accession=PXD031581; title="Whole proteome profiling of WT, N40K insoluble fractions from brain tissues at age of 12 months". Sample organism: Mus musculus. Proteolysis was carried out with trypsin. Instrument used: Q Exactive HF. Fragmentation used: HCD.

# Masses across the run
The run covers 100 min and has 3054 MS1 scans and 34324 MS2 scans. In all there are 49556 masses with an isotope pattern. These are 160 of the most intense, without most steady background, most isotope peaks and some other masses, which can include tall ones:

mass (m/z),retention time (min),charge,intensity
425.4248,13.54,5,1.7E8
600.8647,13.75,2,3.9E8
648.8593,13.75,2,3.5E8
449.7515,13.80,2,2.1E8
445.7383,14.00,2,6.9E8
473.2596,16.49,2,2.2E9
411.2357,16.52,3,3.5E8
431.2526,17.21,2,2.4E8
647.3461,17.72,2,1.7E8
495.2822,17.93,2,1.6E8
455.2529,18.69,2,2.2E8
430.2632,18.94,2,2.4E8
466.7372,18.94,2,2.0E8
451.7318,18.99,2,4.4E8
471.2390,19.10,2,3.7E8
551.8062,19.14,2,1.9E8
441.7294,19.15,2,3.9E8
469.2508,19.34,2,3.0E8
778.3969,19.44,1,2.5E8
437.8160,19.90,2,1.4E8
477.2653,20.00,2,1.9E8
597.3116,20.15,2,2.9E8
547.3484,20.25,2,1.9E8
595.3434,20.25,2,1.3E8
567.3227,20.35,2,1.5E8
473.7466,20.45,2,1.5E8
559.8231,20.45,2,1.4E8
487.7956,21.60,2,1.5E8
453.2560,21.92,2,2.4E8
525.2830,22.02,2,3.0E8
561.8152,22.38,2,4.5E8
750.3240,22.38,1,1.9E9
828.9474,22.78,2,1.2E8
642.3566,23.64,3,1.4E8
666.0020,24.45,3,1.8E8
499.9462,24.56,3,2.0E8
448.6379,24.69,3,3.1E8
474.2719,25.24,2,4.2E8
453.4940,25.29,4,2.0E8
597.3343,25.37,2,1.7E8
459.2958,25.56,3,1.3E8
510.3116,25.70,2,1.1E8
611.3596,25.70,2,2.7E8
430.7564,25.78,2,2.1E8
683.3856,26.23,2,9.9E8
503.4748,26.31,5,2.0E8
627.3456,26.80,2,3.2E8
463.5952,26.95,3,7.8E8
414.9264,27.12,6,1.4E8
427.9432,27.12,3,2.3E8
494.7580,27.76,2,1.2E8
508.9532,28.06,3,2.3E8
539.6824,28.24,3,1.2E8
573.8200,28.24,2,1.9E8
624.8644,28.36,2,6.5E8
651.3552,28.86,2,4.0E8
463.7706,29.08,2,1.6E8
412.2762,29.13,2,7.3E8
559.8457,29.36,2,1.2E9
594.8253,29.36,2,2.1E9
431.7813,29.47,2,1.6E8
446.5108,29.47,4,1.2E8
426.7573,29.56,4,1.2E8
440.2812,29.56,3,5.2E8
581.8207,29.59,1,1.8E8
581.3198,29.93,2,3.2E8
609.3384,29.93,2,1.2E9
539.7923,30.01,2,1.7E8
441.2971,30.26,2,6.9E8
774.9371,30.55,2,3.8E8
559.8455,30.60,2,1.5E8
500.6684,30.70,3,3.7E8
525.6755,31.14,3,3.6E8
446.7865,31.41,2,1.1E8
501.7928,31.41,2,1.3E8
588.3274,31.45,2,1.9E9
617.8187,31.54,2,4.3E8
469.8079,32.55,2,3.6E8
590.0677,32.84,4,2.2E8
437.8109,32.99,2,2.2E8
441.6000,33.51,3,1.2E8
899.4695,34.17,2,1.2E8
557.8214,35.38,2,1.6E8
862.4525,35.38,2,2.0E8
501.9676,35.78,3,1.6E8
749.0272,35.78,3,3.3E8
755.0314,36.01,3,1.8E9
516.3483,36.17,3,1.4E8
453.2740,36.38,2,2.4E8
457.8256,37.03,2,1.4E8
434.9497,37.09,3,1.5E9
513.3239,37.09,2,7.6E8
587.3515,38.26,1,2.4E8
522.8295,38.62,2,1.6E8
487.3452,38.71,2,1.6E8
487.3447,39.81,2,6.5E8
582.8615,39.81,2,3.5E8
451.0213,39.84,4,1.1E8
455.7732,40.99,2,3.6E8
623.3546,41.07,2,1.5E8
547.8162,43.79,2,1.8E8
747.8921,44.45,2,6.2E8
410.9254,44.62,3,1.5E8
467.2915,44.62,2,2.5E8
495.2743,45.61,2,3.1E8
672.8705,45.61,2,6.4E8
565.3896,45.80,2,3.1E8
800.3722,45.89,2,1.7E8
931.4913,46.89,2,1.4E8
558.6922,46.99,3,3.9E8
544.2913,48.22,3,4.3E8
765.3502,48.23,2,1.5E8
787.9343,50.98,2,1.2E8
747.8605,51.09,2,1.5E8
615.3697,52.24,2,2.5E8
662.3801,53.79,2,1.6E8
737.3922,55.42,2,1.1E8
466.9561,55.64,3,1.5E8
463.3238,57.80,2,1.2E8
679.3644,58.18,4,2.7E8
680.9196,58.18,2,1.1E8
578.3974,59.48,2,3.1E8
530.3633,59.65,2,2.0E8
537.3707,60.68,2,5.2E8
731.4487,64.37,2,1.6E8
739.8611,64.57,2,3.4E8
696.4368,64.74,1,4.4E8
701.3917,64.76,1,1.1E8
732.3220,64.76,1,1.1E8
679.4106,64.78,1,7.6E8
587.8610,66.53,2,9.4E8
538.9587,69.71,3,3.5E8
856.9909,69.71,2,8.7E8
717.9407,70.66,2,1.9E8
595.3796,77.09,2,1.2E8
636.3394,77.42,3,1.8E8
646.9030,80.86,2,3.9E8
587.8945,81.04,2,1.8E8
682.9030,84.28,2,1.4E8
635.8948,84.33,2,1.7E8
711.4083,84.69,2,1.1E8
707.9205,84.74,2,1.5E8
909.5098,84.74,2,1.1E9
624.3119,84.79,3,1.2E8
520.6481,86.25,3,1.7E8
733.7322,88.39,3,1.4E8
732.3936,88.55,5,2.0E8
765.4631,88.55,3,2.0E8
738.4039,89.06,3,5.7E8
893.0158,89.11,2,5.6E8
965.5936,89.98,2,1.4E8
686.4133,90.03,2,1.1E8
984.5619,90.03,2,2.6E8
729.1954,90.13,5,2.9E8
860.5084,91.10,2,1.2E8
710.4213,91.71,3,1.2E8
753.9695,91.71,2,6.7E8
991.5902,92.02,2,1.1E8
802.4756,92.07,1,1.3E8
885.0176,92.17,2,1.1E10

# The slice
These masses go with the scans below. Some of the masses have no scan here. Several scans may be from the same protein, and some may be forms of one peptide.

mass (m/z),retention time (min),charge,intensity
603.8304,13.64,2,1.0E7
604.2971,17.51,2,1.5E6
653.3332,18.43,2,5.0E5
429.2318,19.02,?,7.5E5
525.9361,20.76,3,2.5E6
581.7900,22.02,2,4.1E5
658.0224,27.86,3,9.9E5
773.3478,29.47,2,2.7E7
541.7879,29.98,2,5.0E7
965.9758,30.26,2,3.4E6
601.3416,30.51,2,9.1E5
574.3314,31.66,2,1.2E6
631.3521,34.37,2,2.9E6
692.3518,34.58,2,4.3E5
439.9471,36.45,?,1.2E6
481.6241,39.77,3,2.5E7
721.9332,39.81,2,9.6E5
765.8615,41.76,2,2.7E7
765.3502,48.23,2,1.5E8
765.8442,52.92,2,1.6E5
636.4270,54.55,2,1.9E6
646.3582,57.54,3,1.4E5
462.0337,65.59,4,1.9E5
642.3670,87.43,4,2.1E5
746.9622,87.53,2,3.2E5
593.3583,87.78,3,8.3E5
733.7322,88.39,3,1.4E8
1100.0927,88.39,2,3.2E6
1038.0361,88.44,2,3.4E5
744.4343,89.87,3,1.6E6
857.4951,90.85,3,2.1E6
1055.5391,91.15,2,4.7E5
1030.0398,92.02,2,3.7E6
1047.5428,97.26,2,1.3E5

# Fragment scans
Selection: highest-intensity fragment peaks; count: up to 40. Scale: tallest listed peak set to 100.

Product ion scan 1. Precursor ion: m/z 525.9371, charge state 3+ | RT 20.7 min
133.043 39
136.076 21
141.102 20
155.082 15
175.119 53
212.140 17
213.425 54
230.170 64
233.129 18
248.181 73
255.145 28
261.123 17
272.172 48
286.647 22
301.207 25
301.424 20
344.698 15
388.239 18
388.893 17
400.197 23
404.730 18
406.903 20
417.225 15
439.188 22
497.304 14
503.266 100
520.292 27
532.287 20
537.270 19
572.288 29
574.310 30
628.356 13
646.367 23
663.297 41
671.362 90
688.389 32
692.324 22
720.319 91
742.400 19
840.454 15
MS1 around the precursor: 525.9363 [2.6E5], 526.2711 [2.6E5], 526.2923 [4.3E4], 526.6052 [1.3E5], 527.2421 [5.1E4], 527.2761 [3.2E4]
Candidate sequences:
* [TMT6plex]-ASDC[Carbamidomethyl]GPAPYRPR	0.99
Peak assignments:
mz,ion
175.119,y1
272.172,y2
688.389,y5
344.698,y5 2+
537.270,y9 2+
301.207,b1
388.239,b2
503.266,b3
663.297,b4
720.319,b5
255.145,y2-NH3
574.310,y4-NH3
671.362,y5-NH3
742.400,y6-NH3
692.324,a5
155.082,internal GP
233.129,internal PY-CO
261.123,internal PY
417.225,internal PYR
133.043,imm(C(cam))
136.076,imm(Y)
230.170,tag ion

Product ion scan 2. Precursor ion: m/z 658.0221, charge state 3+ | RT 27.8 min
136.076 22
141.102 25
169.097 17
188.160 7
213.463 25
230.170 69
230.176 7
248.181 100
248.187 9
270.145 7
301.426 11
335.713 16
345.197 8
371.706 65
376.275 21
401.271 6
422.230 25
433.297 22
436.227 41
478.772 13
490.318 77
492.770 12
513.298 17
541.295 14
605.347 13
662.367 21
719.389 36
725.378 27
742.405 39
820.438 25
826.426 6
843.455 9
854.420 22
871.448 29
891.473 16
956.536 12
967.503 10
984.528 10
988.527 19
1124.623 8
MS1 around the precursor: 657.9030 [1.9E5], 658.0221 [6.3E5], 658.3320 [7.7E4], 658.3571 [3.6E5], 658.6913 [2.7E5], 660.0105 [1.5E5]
Candidate sequences:
* [TMT6plex]-GRSPDELPATGGDGGK[TMT6plex]	0.99
Peak assignments:
mz,ion
376.275,y1
433.297,y2
490.318,y3
605.347,y4
662.367,y5
719.389,y6
820.438,y7
891.473,y8
988.527,y9
742.405,b5
371.706,b5 2+
871.448,b6
436.227,b6 2+
984.528,b7
492.770,b7 2+
541.295,b8 2+
513.298,b3-NH3
725.378,b5-NH3
854.420,b6-NH3
967.503,b7-NH3
843.455,a6
956.536,a7
141.102,internal PA-CO
169.097,internal PA
270.145,internal PAT
230.170,tag ion

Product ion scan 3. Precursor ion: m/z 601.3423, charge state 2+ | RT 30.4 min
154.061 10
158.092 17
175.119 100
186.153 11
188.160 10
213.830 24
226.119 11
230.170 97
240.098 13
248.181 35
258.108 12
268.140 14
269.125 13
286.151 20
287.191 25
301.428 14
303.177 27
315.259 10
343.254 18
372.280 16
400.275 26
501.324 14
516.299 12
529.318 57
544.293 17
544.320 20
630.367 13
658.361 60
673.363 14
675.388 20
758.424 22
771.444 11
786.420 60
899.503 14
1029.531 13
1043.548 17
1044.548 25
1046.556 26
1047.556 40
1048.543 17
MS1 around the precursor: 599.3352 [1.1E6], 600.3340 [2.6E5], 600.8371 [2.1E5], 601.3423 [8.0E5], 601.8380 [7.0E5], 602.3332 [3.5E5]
Candidate sequences:
* [TMT6plex]-GLEEQLQR	0.99
Peak assignments:
mz,ion
175.119,y1
303.177,y2
544.320,y4
673.363,y5
287.191,b1
400.275,b2
529.318,b3
658.361,b4
786.420,b5
899.503,b6
158.092,y1-NH3
286.151,y2-NH3
372.280,a2
501.324,a3
630.367,a4
758.424,a5
240.098,internal EQ-H2O
258.108,internal EQ
230.170,tag ion

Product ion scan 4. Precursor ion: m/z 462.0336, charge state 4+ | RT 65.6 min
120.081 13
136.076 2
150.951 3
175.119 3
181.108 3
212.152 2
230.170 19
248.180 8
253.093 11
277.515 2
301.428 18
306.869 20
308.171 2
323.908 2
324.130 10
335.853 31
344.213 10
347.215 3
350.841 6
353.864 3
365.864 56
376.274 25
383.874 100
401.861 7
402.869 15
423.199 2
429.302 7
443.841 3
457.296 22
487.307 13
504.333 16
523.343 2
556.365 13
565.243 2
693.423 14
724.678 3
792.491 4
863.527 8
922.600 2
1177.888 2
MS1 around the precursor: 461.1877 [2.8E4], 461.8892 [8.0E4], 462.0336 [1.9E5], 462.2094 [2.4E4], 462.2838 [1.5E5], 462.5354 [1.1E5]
Candidate sequences:
* [TMT6plex]-NLVHVAHDLIQK[TMT6plex]	0.99
Peak assignments:
mz,ion
376.274,y1
504.333,y2
344.213,b1
457.296,b2
556.365,b3
693.423,b4
347.215,b4 2+
792.491,b5
863.527,b6
487.307,y2-NH3
429.302,a2
308.171,internal HVA
324.130,internal AHD
423.199,internal VAHD
230.170,tag ion

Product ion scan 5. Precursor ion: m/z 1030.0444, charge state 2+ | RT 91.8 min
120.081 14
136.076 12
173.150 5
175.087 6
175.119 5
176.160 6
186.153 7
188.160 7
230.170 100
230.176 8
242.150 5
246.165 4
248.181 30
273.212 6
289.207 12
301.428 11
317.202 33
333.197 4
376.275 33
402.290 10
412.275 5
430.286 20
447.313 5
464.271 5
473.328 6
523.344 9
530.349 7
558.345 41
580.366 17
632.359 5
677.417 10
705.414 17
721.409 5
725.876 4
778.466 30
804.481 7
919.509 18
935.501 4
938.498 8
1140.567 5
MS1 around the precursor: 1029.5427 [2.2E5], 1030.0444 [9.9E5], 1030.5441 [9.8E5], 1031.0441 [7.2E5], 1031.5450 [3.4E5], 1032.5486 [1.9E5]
Candidate sequences:
* [TMT6plex]-SIQFVDW[Oxidation]C[Carbamidomethyl]PTGFK[TMT6plex]	0.90
Peak assignments:
mz,ion
376.275,y1
523.344,y2
580.366,y3
778.466,y5
938.498,y6
1140.567,y7
317.202,b1
430.286,b2
558.345,b3
705.414,b4
804.481,b5
919.509,b6
412.275,b2-H2O
289.207,a1
402.290,a2
530.349,a3
677.417,a4
242.150,internal IQ
120.081,imm(F)
230.170,tag ion

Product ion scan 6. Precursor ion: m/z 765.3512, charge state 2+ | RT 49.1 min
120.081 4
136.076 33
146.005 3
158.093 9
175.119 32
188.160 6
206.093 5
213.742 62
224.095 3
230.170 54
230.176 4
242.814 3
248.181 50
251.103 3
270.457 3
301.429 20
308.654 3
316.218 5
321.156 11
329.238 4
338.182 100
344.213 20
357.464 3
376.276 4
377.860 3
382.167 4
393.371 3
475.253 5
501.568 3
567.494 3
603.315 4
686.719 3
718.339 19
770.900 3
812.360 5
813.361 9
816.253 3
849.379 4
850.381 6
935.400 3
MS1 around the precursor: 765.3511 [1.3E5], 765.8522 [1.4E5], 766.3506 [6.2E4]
Candidate sequences:
* [TMT6plex]-NMQDMVEDYR	0.99
Peak assignments:
mz,ion
175.119,y1
338.182,y2
812.360,y6
344.213,b1
475.253,b2
603.315,b3
718.339,b4
849.379,b5
158.093,y1-NH3
321.156,y2-NH3
316.218,a1
136.076,imm(Y)
230.170,tag ion

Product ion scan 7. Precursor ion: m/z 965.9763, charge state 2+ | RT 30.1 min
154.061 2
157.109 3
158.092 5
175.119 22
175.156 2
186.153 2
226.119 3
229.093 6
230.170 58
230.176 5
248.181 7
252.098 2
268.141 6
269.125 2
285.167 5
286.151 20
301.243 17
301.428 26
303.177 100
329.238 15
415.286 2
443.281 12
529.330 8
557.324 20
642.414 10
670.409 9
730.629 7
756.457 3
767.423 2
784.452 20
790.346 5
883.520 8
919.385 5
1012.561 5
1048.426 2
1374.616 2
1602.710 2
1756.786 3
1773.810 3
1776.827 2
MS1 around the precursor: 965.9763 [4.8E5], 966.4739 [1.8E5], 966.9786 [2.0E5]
Candidate sequences:
* [TMT6plex]-VNNLNVEENNSGDQR	0.99
Peak assignments:
mz,ion
175.119,y1
303.177,y2
790.346,y7
919.385,y8
1048.426,y9
1374.616,y12
1602.710,y14
329.238,b1
443.281,b2
557.324,b3
670.409,b4
784.452,b5
883.520,b6
1012.561,b7
157.109,y1-H2O
158.092,y1-NH3
285.167,y2-H2O
286.151,y2-NH3
767.423,b5-NH3
301.243,a1
415.286,a2
529.330,a3
642.414,a4
756.457,a5
229.093,internal NN
230.170,tag ion

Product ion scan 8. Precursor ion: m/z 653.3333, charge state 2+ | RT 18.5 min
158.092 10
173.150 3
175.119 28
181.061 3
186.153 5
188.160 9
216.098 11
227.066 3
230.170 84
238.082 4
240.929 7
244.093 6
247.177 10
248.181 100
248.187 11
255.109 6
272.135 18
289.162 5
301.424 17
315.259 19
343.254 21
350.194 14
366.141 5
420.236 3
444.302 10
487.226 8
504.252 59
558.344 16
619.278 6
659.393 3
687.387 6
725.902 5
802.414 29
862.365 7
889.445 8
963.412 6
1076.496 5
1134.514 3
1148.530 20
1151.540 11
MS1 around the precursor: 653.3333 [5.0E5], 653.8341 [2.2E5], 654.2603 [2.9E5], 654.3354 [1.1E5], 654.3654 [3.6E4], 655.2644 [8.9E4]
Candidate sequences:
* [TMT6plex]-LTNEDSQNR	0.99
Peak assignments:
mz,ion
175.119,y1
289.162,y2
504.252,y4
619.278,y5
862.365,y7
963.412,y8
343.254,b1
444.302,b2
558.344,b3
687.387,b4
802.414,b5
889.445,b6
158.092,y1-NH3
272.135,y2-NH3
487.226,y4-NH3
315.259,a1
659.393,a4
216.098,internal TN
244.093,internal NE
230.170,tag ion

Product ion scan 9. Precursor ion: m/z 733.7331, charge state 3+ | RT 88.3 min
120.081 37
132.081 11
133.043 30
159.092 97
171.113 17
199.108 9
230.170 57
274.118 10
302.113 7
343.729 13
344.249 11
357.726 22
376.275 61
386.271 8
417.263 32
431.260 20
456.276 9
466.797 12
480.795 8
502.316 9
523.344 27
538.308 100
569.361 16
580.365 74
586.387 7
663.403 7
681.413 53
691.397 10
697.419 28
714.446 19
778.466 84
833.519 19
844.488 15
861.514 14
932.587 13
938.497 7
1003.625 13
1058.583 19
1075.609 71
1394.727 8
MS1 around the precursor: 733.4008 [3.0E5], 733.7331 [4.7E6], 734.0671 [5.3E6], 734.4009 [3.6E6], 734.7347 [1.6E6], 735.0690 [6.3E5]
Relative to scan 5, this peptide measures about 140.10 Da heavier. Shared peaks include that scan's y1, y2, y3, y5 and y6.
Candidate sequences:
* [TMT6plex]-RSIQFVDWC[Carbamidomethyl]PTGFK[TMT6plex]	0.99
Peak assignments:
mz,ion
376.275,y1
523.344,y2
580.365,y3
681.413,y4
778.466,y5
938.497,y6
386.271,b1
586.387,b3
714.446,b4
357.726,b4 2+
861.514,b5
431.260,b5 2+
480.795,b6 2+
1075.609,b7
538.308,b7 2+
663.403,y4-H2O
456.276,b2-NH3
569.361,b3-NH3
697.419,b4-NH3
844.488,b5-NH3
1058.583,b7-NH3
833.519,a5
171.113,internal PT-CO
199.108,internal PT
274.118,internal DW-CO
302.113,internal DW
120.081,imm(F)
133.043,imm(C(cam))
159.092,imm(W)
230.170,tag ion

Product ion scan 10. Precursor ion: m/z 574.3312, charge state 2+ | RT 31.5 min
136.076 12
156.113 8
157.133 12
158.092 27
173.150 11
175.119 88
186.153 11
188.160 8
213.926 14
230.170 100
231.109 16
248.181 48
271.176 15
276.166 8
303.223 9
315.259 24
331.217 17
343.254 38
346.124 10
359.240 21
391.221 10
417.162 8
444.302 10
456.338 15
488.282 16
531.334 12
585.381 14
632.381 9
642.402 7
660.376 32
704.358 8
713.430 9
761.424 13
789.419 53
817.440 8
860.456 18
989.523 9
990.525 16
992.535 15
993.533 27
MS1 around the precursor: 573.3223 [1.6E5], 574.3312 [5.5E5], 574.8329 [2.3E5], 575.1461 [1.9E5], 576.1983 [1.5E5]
Candidate sequences:
* [TMT6plex]-TLSEEAIR	0.99
Peak assignments:
mz,ion
175.119,y1
359.240,y3
488.282,y4
704.358,y6
817.440,y7
331.217,b1
444.302,b2
531.334,b3
660.376,b4
789.419,b5
860.456,b6
158.092,y1-NH3
271.176,y2-NH3
303.223,a1
632.381,a4
761.424,a5
346.124,internal SEE
417.162,internal SEEA
230.170,tag ion

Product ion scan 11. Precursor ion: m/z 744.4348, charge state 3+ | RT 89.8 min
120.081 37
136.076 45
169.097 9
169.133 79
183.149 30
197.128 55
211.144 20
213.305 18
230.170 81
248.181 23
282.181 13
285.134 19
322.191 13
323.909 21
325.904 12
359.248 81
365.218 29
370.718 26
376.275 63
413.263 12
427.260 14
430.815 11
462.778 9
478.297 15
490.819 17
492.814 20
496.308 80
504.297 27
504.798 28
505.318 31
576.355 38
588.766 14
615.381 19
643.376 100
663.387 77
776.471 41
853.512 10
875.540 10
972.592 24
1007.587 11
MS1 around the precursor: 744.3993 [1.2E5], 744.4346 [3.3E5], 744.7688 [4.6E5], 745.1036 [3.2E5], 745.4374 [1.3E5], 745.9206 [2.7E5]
Candidate sequences:
* [TMT6plex]-IH[Oxidation]FPLATYAPVISAEK[TMT6plex]	0.25
Peak assignments:
mz,ion
376.275,y1
505.318,y2
576.355,y3
663.387,y4
776.471,y5
875.540,y6
972.592,y7
496.308,b2
643.376,b3
322.191,b3 2+
370.718,b4 2+
853.512,b5
427.260,b5 2+
462.778,b6 2+
359.248,y1-NH3
478.297,b2-H2O
1007.587,b7-H2O
504.297,b7-H2O 2+
615.381,a3
169.097,internal AP
169.133,internal PV-CO
183.149,internal PL-CO
197.128,internal PV
211.144,internal PL
282.181,internal PLA
120.081,imm(F)
136.076,imm(Y)
230.170,tag ion
504.798,b7-H2O 2+ M+1

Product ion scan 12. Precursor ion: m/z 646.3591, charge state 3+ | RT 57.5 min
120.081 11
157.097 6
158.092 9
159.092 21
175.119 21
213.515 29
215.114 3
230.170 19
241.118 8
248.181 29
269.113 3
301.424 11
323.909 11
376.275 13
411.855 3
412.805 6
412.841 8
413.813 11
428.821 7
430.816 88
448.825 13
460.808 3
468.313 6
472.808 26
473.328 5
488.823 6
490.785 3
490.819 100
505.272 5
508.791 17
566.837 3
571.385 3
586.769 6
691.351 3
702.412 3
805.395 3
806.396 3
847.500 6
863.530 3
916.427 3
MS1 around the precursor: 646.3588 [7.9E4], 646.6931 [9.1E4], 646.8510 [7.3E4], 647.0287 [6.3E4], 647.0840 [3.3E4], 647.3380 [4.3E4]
Candidate sequences:
* [TMT6plex]-RVFSATLQNWQTTR	0.90
Peak assignments:
mz,ion
175.119,y1
505.272,y4
691.351,y5
805.395,y6
566.837,b8 2+
158.092,y1-NH3
916.427,y7-NH3
468.313,b2-NH3
702.412,b4-NH3
120.081,imm(F)
159.092,imm(W)
230.170,tag ion
806.396,y6 M+1

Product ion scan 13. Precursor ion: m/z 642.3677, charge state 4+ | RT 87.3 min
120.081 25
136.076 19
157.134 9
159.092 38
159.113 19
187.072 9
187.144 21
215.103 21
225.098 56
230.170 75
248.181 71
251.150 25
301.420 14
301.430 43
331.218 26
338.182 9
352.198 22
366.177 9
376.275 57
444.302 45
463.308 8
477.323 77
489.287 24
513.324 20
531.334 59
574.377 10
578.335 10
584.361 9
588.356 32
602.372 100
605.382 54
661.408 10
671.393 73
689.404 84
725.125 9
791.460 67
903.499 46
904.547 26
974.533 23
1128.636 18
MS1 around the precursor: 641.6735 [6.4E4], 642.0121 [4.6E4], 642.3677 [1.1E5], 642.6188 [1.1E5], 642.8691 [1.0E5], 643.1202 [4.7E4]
Candidate sequences:
* [TMT6plex]-TLSASVDAITIHSHLWQTK[TMT6plex]	0.99
Peak assignments:
mz,ion
376.275,y1
477.323,y2
605.382,y3
791.460,y4
904.547,y5
1128.636,y7
331.218,b1
444.302,b2
531.334,b3
602.372,b4
689.404,b5
903.499,b7
974.533,b8
588.356,y3-NH3
513.324,b3-H2O
584.361,b4-H2O
671.393,b5-H2O
574.377,a4
661.408,a5
187.072,internal DA
215.103,internal VD
225.098,internal HS
251.150,internal IH
338.182,internal IHS
352.198,internal TIH
159.092,imm(W)
230.170,tag ion

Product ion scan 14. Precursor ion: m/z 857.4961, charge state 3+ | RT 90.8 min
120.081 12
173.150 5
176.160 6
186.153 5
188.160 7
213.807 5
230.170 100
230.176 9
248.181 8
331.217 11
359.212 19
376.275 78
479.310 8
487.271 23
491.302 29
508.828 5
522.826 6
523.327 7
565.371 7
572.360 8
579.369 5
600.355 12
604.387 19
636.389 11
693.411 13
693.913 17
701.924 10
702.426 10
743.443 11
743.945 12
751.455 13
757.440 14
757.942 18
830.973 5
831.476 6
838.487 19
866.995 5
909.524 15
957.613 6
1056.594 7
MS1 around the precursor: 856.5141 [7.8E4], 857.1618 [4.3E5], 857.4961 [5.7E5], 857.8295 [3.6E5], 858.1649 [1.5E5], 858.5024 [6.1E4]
Candidate sequences:
* [TMT6plex]-EQIK[TMT6plex]SLNNQFASFIDK[TMT6plex] via the M+1 peak	0.99
Peak assignments:
mz,ion
376.275,y1
491.302,y2
604.387,y3
751.455,y4
838.487,y5
909.524,y6
1056.594,y7
359.212,b1
487.271,b2
600.355,b3
957.613,b4
479.310,b4 2+
522.826,b5 2+
579.369,b6 2+
636.389,b7 2+
693.411,b8 2+
757.440,b9 2+
830.973,b10 2+
331.217,a1
572.360,a3
120.081,imm(F)
230.170,tag ion
523.327,b5 2+ M+1
693.913,b8 2+ M+1
757.942,b9 2+ M+1
831.476,b10 2+ M+1

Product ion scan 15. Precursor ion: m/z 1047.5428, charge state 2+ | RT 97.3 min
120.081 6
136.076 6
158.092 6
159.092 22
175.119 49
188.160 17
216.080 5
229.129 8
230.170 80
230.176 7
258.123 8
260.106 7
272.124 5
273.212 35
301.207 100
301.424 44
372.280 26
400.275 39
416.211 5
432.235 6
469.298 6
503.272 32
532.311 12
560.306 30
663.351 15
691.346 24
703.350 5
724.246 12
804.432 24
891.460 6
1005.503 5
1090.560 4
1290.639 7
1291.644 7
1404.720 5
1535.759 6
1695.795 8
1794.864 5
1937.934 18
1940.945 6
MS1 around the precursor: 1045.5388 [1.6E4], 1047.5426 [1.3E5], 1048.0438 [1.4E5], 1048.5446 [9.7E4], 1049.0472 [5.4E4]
Candidate sequences:
* [TMT6plex]-AVC[Carbamidomethyl]MLSNTTAIAEAWAR	0.99
Peak assignments:
mz,ion
175.119,y1
432.235,y3
503.272,y4
703.350,y6
1290.639,y12
301.207,b1
400.275,b2
560.306,b3
691.346,b4
804.432,b5
891.460,b6
1005.503,b7
158.092,y1-NH3
229.129,y2-NH3
273.212,a1
372.280,a2
532.311,a3
663.351,a4
258.123,internal AW
260.106,internal VC[Carbamidomethyl]
272.124,internal AEA
416.211,internal LSNT
159.092,imm(W)
230.170,tag ion
1291.644,y12 M+1

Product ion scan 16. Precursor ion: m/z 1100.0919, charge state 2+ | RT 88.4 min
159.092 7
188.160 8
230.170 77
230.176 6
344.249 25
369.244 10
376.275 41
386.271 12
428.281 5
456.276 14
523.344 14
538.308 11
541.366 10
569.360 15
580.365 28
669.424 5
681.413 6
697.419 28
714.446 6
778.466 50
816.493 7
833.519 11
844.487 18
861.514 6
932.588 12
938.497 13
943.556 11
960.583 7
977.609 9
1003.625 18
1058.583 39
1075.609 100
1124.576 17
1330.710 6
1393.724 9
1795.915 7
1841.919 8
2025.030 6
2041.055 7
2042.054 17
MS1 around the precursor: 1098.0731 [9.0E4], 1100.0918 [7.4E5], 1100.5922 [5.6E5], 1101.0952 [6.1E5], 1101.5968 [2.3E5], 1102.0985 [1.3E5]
The same neutral mass as scan 9, at another charge and at about the same time. The peaks in common include that scan's b7, b7 2+, y1, y2, y3, y4, y5 and y6.
Candidate sequences:
* [TMT6plex]-RSIQFVDWC[Carbamidomethyl]PTGFK[TMT6plex]	0.99
Peak assignments:
mz,ion
376.275,y1
523.344,y2
580.365,y3
681.413,y4
778.466,y5
938.497,y6
1124.576,y7
386.271,b1
714.446,b4
861.514,b5
960.583,b6
1075.609,b7
538.308,b7 2+
1795.915,y13-H2O
456.276,b2-NH3
569.360,b3-NH3
697.419,b4-NH3
844.487,b5-NH3
943.556,b6-NH3
1058.583,b7-NH3
833.519,a5
932.588,a6
159.092,imm(W)
230.170,tag ion

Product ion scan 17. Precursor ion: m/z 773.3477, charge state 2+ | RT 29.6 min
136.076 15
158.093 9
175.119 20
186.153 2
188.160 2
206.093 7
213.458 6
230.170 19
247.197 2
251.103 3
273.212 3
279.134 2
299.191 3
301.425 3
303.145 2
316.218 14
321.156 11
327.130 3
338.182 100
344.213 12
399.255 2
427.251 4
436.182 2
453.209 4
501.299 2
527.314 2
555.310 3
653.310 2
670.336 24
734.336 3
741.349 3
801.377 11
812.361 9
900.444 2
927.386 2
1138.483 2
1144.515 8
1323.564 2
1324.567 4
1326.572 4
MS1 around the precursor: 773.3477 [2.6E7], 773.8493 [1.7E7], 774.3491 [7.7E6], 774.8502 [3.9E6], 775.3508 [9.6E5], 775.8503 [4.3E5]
Compared with scan 6, this peptide measures about 15.99 Da heavier. Recurring here: scan 6's b1, y1, y2 and y6. Shifted by that mass: scan 6's b4 to 734.336.
Candidate sequences:
* [TMT6plex]-NM[Oxidation]QDMVEDYR	0.99
Peak assignments:
mz,ion
175.119,y1
338.182,y2
453.209,y3
812.361,y6
927.386,y7
344.213,b1
734.336,b4
158.093,y1-NH3
321.156,y2-NH3
436.182,y3-NH3
1138.483,y9-CH4SO
427.251,b2-CH4SO
555.310,b3-CH4SO
670.336,b4-CH4SO
801.377,b5-CH4SO
900.444,b6-CH4SO
1144.515,b8-CH4SO
316.218,a1
741.349,precursor-CH4SO 2+
136.076,imm(Y)
230.170,tag ion

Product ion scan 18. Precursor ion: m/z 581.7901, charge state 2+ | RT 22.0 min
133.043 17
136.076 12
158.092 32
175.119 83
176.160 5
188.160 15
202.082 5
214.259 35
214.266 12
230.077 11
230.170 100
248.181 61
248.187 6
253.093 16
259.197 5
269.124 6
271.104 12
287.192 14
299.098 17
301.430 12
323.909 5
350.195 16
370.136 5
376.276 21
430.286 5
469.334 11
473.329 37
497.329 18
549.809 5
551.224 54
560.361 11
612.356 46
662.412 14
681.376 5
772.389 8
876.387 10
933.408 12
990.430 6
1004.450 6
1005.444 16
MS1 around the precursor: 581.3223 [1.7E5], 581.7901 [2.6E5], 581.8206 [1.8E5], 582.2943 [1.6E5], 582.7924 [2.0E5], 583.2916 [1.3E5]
Candidate sequences:
* [TMT6plex]-GPLDC[Carbamidomethyl]SER	0.99
Peak assignments:
mz,ion
175.119,y1
551.224,y4
876.387,y7
287.192,b1
497.329,b3
612.356,b4
772.389,b5
158.092,y1-NH3
259.197,a1
469.334,a3
133.043,imm(C(cam))
230.170,tag ion

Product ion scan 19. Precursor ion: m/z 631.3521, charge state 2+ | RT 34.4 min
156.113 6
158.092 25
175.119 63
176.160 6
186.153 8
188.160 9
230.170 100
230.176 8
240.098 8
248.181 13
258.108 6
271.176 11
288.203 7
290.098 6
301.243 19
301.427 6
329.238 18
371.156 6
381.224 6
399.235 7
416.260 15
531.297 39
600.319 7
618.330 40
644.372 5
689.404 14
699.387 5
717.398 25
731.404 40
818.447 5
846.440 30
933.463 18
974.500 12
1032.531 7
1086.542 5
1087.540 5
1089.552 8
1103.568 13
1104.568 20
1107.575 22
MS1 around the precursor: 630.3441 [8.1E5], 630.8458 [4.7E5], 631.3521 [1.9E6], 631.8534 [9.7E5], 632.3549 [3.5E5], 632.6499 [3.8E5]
Candidate sequences:
* [TMT6plex]-VSDSVEQLR	0.99
Peak assignments:
mz,ion
175.119,y1
288.203,y2
416.260,y3
644.372,y5
731.404,y6
933.463,y8
329.238,b1
531.297,b3
618.330,b4
717.398,b5
846.440,b6
974.500,b7
158.092,y1-NH3
271.176,y2-NH3
399.235,y3-NH3
600.319,b4-H2O
699.387,b5-H2O
301.243,a1
689.404,a5
818.447,a6
240.098,internal EQ-H2O
258.108,internal EQ
290.098,internal SDS
230.170,tag ion

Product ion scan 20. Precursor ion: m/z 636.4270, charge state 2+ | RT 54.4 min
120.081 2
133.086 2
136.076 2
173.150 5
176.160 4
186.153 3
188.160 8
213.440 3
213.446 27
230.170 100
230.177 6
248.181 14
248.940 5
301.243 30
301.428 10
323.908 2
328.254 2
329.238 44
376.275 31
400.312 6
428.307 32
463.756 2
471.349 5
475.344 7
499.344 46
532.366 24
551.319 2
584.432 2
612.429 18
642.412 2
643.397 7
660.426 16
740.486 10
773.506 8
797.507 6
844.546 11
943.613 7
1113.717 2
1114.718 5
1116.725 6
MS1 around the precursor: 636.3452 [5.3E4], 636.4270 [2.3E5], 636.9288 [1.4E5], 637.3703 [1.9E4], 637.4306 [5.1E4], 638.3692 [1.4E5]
Candidate sequences:
* [TMT6plex]-VVAIQGVK[TMT6plex]	0.99
Peak assignments:
mz,ion
376.275,y1
475.344,y2
532.366,y3
660.426,y4
773.506,y5
844.546,y6
943.613,y7
329.238,b1
428.307,b2
499.344,b3
612.429,b4
740.486,b5
797.507,b6
642.412,y4-H2O
643.397,y4-NH3
301.243,a1
400.312,a2
471.349,a3
584.432,a4
230.170,tag ion

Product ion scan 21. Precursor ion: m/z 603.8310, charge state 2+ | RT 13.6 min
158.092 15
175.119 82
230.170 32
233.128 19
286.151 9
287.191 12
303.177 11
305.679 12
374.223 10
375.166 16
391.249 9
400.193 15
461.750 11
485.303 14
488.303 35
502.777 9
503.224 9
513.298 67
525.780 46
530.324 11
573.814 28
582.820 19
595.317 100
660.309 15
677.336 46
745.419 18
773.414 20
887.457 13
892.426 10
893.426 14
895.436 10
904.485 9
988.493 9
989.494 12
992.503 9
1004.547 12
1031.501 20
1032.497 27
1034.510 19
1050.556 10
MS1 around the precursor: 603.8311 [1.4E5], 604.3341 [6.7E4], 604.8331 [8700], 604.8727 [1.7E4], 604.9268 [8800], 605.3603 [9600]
Candidate sequences:
* [TMT6plex]-GSRPYNQR	0.99
Peak assignments:
mz,ion
175.119,y1
303.177,y2
677.336,y5
287.191,b1
374.223,b2
530.324,b3
904.485,b6
158.092,y1-NH3
286.151,y2-NH3
400.193,y3-NH3
660.309,y5-NH3
513.298,b3-NH3
305.679,b4-NH3 2+
773.414,b5-NH3
887.457,b6-NH3
595.317,precursor-NH3 2+
375.166,internal PYN
503.224,internal PYNQ
230.170,tag ion

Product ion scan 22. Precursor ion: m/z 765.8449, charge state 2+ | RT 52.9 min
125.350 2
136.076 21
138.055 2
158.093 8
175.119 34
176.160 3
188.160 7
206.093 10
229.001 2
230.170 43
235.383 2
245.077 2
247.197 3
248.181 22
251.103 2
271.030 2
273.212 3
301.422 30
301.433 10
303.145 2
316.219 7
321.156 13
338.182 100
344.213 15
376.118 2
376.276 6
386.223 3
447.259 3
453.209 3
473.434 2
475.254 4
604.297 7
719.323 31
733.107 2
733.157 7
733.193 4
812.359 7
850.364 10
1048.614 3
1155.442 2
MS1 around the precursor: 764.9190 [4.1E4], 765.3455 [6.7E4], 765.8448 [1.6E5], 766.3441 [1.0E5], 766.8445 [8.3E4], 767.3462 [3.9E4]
Against scan 6, the neutral mass is about 0.99 Da heavier. Shared peaks include scan 6's b1, b2, y1, y2 and y6. Shifted by that mass: scan 6's b3 to 604.297, b4 to 719.323, b5 to 850.364.
Candidate sequences:
* [TMT6plex]-NMQ[Deamidated]DMVEDYR	0.99
Peak assignments:
mz,ion
175.119,y1
338.182,y2
453.209,y3
812.359,y6
344.213,b1
475.254,b2
604.297,b3
719.323,b4
850.364,b5
158.093,y1-NH3
321.156,y2-NH3
316.219,a1
447.259,a2
245.077,internal Q[Deamidated]D
376.118,internal MQ[Deamidated]D
136.076,imm(Y)
230.170,tag ion

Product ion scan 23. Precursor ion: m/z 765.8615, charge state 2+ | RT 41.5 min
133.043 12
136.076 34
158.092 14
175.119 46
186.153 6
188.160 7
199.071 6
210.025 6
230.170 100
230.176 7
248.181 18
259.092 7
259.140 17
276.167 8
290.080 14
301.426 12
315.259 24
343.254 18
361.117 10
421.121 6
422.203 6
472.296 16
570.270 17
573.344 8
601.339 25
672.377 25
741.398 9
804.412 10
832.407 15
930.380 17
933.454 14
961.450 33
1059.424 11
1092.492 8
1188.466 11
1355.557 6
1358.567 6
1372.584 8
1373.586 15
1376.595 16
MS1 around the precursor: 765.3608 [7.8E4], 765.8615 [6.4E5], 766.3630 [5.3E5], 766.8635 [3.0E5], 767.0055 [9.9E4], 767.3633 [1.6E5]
Candidate sequences:
* [TMT6plex]-IEEAC[Carbamidomethyl]EMYTR	0.99
Peak assignments:
mz,ion
175.119,y1
276.167,y2
570.270,y4
930.380,y7
1059.424,y8
1188.466,y9
343.254,b1
472.296,b2
601.339,b3
672.377,b4
832.407,b5
961.450,b6
1092.492,b7
158.092,y1-NH3
259.140,y2-NH3
422.203,y3-NH3
315.259,a1
573.344,a3
804.412,a5
933.454,a6
259.092,internal EE
290.080,internal C[Carbamidomethyl]E
361.117,internal EAC[Carbamidomethyl]
421.121,internal C[Carbamidomethyl]EM
133.043,imm(C(cam))
136.076,imm(Y)
230.170,tag ion

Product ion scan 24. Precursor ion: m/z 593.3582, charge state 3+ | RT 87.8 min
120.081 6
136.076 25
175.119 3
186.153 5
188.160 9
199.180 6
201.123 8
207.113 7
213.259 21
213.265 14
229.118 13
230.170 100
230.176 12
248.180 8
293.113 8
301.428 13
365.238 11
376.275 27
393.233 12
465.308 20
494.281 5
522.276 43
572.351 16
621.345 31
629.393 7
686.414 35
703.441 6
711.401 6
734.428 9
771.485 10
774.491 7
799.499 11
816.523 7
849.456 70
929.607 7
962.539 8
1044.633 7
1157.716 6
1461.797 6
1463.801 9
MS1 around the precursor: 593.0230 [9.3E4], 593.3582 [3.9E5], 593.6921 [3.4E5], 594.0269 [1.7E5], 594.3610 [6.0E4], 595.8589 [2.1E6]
Candidate sequences:
* [TMT6plex]-YEVLDLLGNRK[TMT6plex]	0.99
Peak assignments:
mz,ion
376.275,y1
703.441,y4
816.523,y5
929.607,y6
465.308,y6 2+
1044.633,y7
1157.716,y8
393.233,b1
522.276,b2
621.345,b3
734.428,b4
849.456,b5
962.539,b6
629.393,y3-NH3
686.414,y4-NH3
799.499,y5-NH3
365.238,a1
494.281,a2
201.123,internal EV-CO
229.118,internal EV
136.076,imm(Y)
230.170,tag ion

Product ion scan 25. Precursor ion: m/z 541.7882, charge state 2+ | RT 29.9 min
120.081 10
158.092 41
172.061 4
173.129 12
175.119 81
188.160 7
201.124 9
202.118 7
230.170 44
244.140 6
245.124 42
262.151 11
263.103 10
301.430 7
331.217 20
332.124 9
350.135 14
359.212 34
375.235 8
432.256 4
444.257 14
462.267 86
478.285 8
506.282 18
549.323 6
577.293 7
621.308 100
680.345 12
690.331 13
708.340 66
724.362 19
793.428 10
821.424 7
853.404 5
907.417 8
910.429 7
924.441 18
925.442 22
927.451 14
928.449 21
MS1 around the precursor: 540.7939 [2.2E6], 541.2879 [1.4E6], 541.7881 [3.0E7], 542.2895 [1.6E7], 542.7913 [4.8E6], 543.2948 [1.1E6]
Candidate sequences:
* [TMT6plex]-EFDSISR	0.99
Peak assignments:
mz,ion
175.119,y1
262.151,y2
375.235,y3
462.267,y4
577.293,y5
724.362,y6
359.212,b1
506.282,b2
621.308,b3
708.340,b4
821.424,b5
158.092,y1-NH3
244.140,y2-H2O
245.124,y2-NH3
444.257,y4-H2O
690.331,b4-H2O
331.217,a1
478.285,a2
680.345,a4
793.428,a5
173.129,internal SI-CO
201.124,internal SI
263.103,internal FD
332.124,internal FDS-H2O
350.135,internal FDS
120.081,imm(F)
230.170,tag ion

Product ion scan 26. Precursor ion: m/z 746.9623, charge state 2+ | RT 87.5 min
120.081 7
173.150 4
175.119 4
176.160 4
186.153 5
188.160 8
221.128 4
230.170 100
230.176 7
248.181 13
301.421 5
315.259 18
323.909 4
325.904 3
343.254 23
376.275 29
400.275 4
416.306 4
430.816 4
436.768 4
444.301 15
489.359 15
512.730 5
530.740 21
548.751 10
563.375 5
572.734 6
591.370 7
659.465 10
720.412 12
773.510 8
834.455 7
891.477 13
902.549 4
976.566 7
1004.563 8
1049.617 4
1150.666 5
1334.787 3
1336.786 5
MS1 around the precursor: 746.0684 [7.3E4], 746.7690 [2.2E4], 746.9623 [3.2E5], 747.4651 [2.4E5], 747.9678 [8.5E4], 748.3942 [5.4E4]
Candidate sequences:
* [TMT6plex]-LTFENGLLK[TMT6plex]	0.99
Peak assignments:
mz,ion
376.275,y1
489.359,y2
659.465,y4
773.510,y5
902.549,y6
1049.617,y7
1150.666,y8
343.254,b1
444.301,b2
591.370,b3
720.412,b4
834.455,b5
891.477,b6
1004.563,b7
315.259,a1
416.306,a2
563.375,a3
976.566,a7
120.081,imm(F)
230.170,tag ion

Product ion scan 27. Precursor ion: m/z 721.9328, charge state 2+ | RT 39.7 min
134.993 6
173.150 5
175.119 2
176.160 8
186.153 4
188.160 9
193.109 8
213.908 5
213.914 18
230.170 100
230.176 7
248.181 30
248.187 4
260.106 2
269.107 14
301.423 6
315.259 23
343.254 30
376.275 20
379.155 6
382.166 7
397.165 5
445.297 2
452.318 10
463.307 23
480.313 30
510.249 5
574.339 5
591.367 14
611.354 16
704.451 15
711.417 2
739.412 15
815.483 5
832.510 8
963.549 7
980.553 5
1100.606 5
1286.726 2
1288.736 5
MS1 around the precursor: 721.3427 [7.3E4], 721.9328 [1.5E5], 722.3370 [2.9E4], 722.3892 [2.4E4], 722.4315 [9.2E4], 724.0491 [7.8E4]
Candidate sequences:
* [TMT6plex]-LHMQLQSK[TMT6plex]	0.99
Peak assignments:
mz,ion
376.275,y1
463.307,y2
591.367,y3
704.451,y4
832.510,y5
963.549,y6
1100.606,y7
343.254,b1
480.313,b2
611.354,b3
739.412,b4
980.553,b6
445.297,y2-H2O
574.339,y3-NH3
815.483,y5-NH3
315.259,a1
452.318,a2
711.417,a4
260.106,internal MQ
269.107,internal HM
397.165,internal HMQ
510.249,internal HMQL
230.170,tag ion

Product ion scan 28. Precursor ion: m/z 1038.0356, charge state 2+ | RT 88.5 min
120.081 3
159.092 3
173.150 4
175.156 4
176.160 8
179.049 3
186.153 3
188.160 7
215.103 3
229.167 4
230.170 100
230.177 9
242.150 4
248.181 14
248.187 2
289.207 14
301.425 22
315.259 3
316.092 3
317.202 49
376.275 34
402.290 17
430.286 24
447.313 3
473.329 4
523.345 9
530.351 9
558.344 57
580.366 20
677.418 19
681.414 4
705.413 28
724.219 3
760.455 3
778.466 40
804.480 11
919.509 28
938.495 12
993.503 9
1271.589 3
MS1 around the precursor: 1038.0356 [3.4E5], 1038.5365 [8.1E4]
Against scan 5, this peptide measures about 15.98 Da heavier. The peaks in common include scan 5's b4, b5, b6, y1, y2, y3, y5 and y6.
Candidate sequences:
* [TMT6plex]-SIQFVDW[Dioxidation]C[Carbamidomethyl]PTGFK[TMT6plex]	0.90
Peak assignments:
mz,ion
376.275,y1
523.345,y2
580.366,y3
681.414,y4
778.466,y5
938.495,y6
1271.589,y8
317.202,b1
430.286,b2
558.344,b3
705.413,b4
804.480,b5
919.509,b6
760.455,y5-H2O
289.207,a1
402.290,a2
530.351,a3
677.418,a4
215.103,internal VD
242.150,internal IQ
120.081,imm(F)
159.092,imm(W)
230.170,tag ion

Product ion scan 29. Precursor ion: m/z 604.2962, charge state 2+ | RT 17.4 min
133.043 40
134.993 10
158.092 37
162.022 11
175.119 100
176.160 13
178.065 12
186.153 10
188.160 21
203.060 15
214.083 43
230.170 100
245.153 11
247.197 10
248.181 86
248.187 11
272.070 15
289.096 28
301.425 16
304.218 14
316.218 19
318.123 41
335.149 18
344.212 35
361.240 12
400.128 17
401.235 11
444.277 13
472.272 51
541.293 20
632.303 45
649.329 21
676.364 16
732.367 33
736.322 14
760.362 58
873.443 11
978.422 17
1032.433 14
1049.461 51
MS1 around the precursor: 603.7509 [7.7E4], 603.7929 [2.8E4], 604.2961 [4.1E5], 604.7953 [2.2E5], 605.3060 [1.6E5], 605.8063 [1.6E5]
Candidate sequences:
* [TMT6plex]-NQC[Carbamidomethyl]QLC[Carbamidomethyl]R	0.99
Peak assignments:
mz,ion
175.119,y1
335.149,y2
736.322,y5
344.212,b1
472.272,b2
632.303,b3
760.362,b4
873.443,b5
158.092,y1-NH3
318.123,y2-NH3
316.218,a1
444.277,a2
732.367,a4
133.043,imm(C(cam))
230.170,tag ion

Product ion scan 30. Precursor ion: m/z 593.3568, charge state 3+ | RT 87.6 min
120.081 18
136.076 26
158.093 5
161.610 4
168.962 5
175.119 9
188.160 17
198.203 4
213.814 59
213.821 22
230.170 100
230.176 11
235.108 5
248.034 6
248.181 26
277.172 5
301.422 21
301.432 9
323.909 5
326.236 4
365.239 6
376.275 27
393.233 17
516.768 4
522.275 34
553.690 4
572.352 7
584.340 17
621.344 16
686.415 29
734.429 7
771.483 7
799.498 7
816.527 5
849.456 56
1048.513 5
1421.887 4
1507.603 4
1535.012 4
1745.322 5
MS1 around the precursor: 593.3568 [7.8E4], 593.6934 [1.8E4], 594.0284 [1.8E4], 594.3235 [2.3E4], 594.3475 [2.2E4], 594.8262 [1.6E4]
The same precursor as scan 24 and at about the same time. Shared peaks include scan 24's b1, b2, b3, b4, b5, y1 and y5.
Candidate sequences:
* [TMT6plex]-YEVLDLLGNRK[TMT6plex]	0.99
Peak assignments:
mz,ion
376.275,y1
816.527,y5
393.233,b1
522.275,b2
621.344,b3
734.429,b4
849.456,b5
686.415,y4-NH3
799.498,y5-NH3
365.239,a1
136.076,imm(Y)
230.170,tag ion

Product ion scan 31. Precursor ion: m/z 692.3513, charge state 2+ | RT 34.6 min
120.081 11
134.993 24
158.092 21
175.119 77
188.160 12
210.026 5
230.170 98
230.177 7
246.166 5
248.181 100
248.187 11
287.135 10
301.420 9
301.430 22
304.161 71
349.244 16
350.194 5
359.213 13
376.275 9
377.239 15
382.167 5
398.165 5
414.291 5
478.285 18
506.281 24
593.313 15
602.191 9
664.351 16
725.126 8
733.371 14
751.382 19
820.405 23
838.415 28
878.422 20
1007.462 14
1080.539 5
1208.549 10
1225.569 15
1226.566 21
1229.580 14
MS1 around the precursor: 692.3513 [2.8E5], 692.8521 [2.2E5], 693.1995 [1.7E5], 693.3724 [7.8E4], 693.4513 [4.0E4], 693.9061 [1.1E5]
Candidate sequences:
* [TMT6plex]-FESASSIEER	0.99
Peak assignments:
mz,ion
175.119,y1
304.161,y2
878.422,y8
1007.462,y9
377.239,b1
506.281,b2
593.313,b3
664.351,b4
751.382,b5
838.415,b6
1080.539,b8
158.092,y1-NH3
287.135,y2-NH3
733.371,b5-H2O
820.405,b6-H2O
349.244,a1
478.285,a2
120.081,imm(F)
230.170,tag ion

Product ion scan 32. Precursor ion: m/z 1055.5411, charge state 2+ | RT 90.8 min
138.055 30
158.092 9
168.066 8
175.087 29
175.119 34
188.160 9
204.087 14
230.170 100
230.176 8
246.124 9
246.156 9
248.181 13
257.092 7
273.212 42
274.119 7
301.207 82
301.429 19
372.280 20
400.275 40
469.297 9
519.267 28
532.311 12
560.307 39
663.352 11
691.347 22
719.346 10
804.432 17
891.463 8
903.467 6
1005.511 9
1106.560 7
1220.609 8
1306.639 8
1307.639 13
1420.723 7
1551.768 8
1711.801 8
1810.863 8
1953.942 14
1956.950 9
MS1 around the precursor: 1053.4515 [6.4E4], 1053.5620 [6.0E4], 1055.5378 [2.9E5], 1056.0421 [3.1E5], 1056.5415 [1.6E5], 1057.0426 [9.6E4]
Relative to scan 15, this peptide measures about 16.00 Da heavier. The peaks in common include scan 15's b1, b2, b3, b4, b5, b6, b7 and y1. Shifted by that mass: scan 15's y4 to 519.267, y6 to 719.346, y12 to 1306.639.
Candidate sequences:
* [TMT6plex]-AVC[Carbamidomethyl]MLSNTTAIAEAW[Oxidation]AR	0.75
Peak assignments:
mz,ion
175.119,y1
246.156,y2
519.267,y4
719.346,y6
903.467,y8
1306.639,y12
301.207,b1
400.275,b2
560.307,b3
691.347,b4
804.432,b5
891.463,b6
1005.511,b7
1106.560,b8
158.092,y1-NH3
273.212,a1
372.280,a2
532.311,a3
663.352,a4
246.124,internal AW[Oxidation]-CO
274.119,internal AW[Oxidation]
230.170,tag ion

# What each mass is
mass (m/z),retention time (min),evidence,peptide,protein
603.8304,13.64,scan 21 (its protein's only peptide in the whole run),[TMT6plex]-GSRPYNQR,Pllp (rests on one peptide)
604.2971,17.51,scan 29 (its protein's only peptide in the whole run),[TMT6plex]-NQC[Carbamidomethyl]QLC[Carbamidomethyl]R,Thra (rests on one peptide)
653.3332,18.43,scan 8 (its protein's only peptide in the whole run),[TMT6plex]-LTNEDSQNR,Filip1l (rests on one peptide)
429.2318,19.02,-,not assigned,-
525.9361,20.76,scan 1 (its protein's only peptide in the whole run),[TMT6plex]-ASDC[Carbamidomethyl]GPAPYRPR,Sh2d5 (rests on one peptide)
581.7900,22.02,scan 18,[TMT6plex]-GPLDC[Carbamidomethyl]SER,Igf2r
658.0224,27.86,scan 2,[TMT6plex]-GRSPDELPATGGDGGK[TMT6plex],Diaph1
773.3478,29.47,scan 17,[TMT6plex]-NM[Oxidation]QDMVEDYR,"KRT1 of Homo sapiens (or a close relative), a contaminant"
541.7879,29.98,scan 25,[TMT6plex]-EFDSISR,Napb
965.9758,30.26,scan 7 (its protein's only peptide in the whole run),[TMT6plex]-VNNLNVEENNSGDQR,Maged1 (rests on one peptide)
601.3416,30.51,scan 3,[TMT6plex]-GLEEQLQR,Crocc
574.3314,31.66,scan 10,[TMT6plex]-TLSEEAIR,Crocc
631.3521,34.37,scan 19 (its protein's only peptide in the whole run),[TMT6plex]-VSDSVEQLR,Tomm34 (rests on one peptide)
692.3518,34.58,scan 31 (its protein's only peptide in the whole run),[TMT6plex]-FESASSIEER,Cwf19l2 (rests on one peptide)
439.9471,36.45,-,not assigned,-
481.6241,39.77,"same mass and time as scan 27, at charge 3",[TMT6plex]-LHMQLQSK[TMT6plex],Napb
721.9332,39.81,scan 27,[TMT6plex]-LHMQLQSK[TMT6plex],Napb
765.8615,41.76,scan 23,[TMT6plex]-IEEAC[Carbamidomethyl]EMYTR,Napb
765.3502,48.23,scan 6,[TMT6plex]-NMQDMVEDYR,"KRT1 of Homo sapiens (or a close relative), a contaminant"
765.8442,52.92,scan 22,[TMT6plex]-NMQ[Deamidated]DMVEDYR,"KRT1 of Homo sapiens (or a close relative), a contaminant"
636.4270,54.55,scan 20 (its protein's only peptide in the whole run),[TMT6plex]-VVAIQGVK[TMT6plex],Fgf14 (or a close relative) (rests on one peptide)
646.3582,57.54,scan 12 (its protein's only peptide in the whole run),[TMT6plex]-RVFSATLQNWQTTR,Xpot (rests on one peptide)
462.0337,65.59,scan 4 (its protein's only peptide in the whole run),[TMT6plex]-NLVHVAHDLIQK[TMT6plex],Fam118b (rests on one peptide)
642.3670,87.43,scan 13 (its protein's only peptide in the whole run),[TMT6plex]-TLSASVDAITIHSHLWQTK[TMT6plex],Camsap2 (rests on one peptide)
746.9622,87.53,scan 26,[TMT6plex]-LTFENGLLK[TMT6plex],Igf2r
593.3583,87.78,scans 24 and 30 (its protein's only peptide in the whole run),[TMT6plex]-YEVLDLLGNRK[TMT6plex],Trpc5 (rests on one peptide)
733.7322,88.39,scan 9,[TMT6plex]-RSIQFVDWC[Carbamidomethyl]PTGFK[TMT6plex],Tuba1b (or a close relative)
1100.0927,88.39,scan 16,[TMT6plex]-RSIQFVDWC[Carbamidomethyl]PTGFK[TMT6plex],Tuba1b (or a close relative)
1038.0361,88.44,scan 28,[TMT6plex]-SIQFVDW[Dioxidation]C[Carbamidomethyl]PTGFK[TMT6plex],Tuba1b (or a close relative)
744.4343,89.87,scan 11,[TMT6plex]-IH[Oxidation]FPLATYAPVISAEK[TMT6plex] (only a guess),"Tuba1b (or a close relative), if the peptide is right"
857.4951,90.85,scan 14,[TMT6plex]-EQIK[TMT6plex]SLNNQFASFIDK[TMT6plex] via the M+1 peak,"KRT1 of Homo sapiens (or a close relative), a contaminant"
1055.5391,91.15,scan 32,[TMT6plex]-AVC[Carbamidomethyl]MLSNTTAIAEAW[Oxidation]AR (uncertain),"Tuba1b (or a close relative), if the peptide is right"
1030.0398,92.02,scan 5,[TMT6plex]-SIQFVDW[Oxidation]C[Carbamidomethyl]PTGFK[TMT6plex],Tuba1b (or a close relative)
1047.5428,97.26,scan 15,[TMT6plex]-AVC[Carbamidomethyl]MLSNTTAIAEAWAR,Tuba1b (or a close relative)

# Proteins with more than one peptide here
- Scans 3 and 10: 2 peptides of Rootletin (Crocc, Q8CJ40). These scans cover residues 566-573 and 895-902 of its 2009 residues.
- Scans 5, 9, 15, 16 and 28: 3 peptides of Tubulin alpha-1B chain (Tuba1b, P05213). These scans cover residues 339-352 and 374-390 of its 451 residues. Each could also come from a close relative. Scans 11 and 32 may belong here too.
- Scans 6, 14, 17 and 22: 2 peptides of Keratin, type II cytoskeletal 1 (KRT1, P04264, Homo sapiens), a common contaminant. These scans cover residues 182-197 and 258-267 of its 644 residues.
- Scans 18 and 26: 2 peptides of Cation-independent mannose-6-phosphate receptor (Igf2r, Q07113). These scans cover residues 1295-1303 and 2028-2035 of its 2483 residues.
- Scans 23, 25 and 27: 3 peptides of Beta-soluble NSF attachment protein (Napb, P28663). These scans cover residues 38-47, 71-78 and 265-271 of its 298 residues.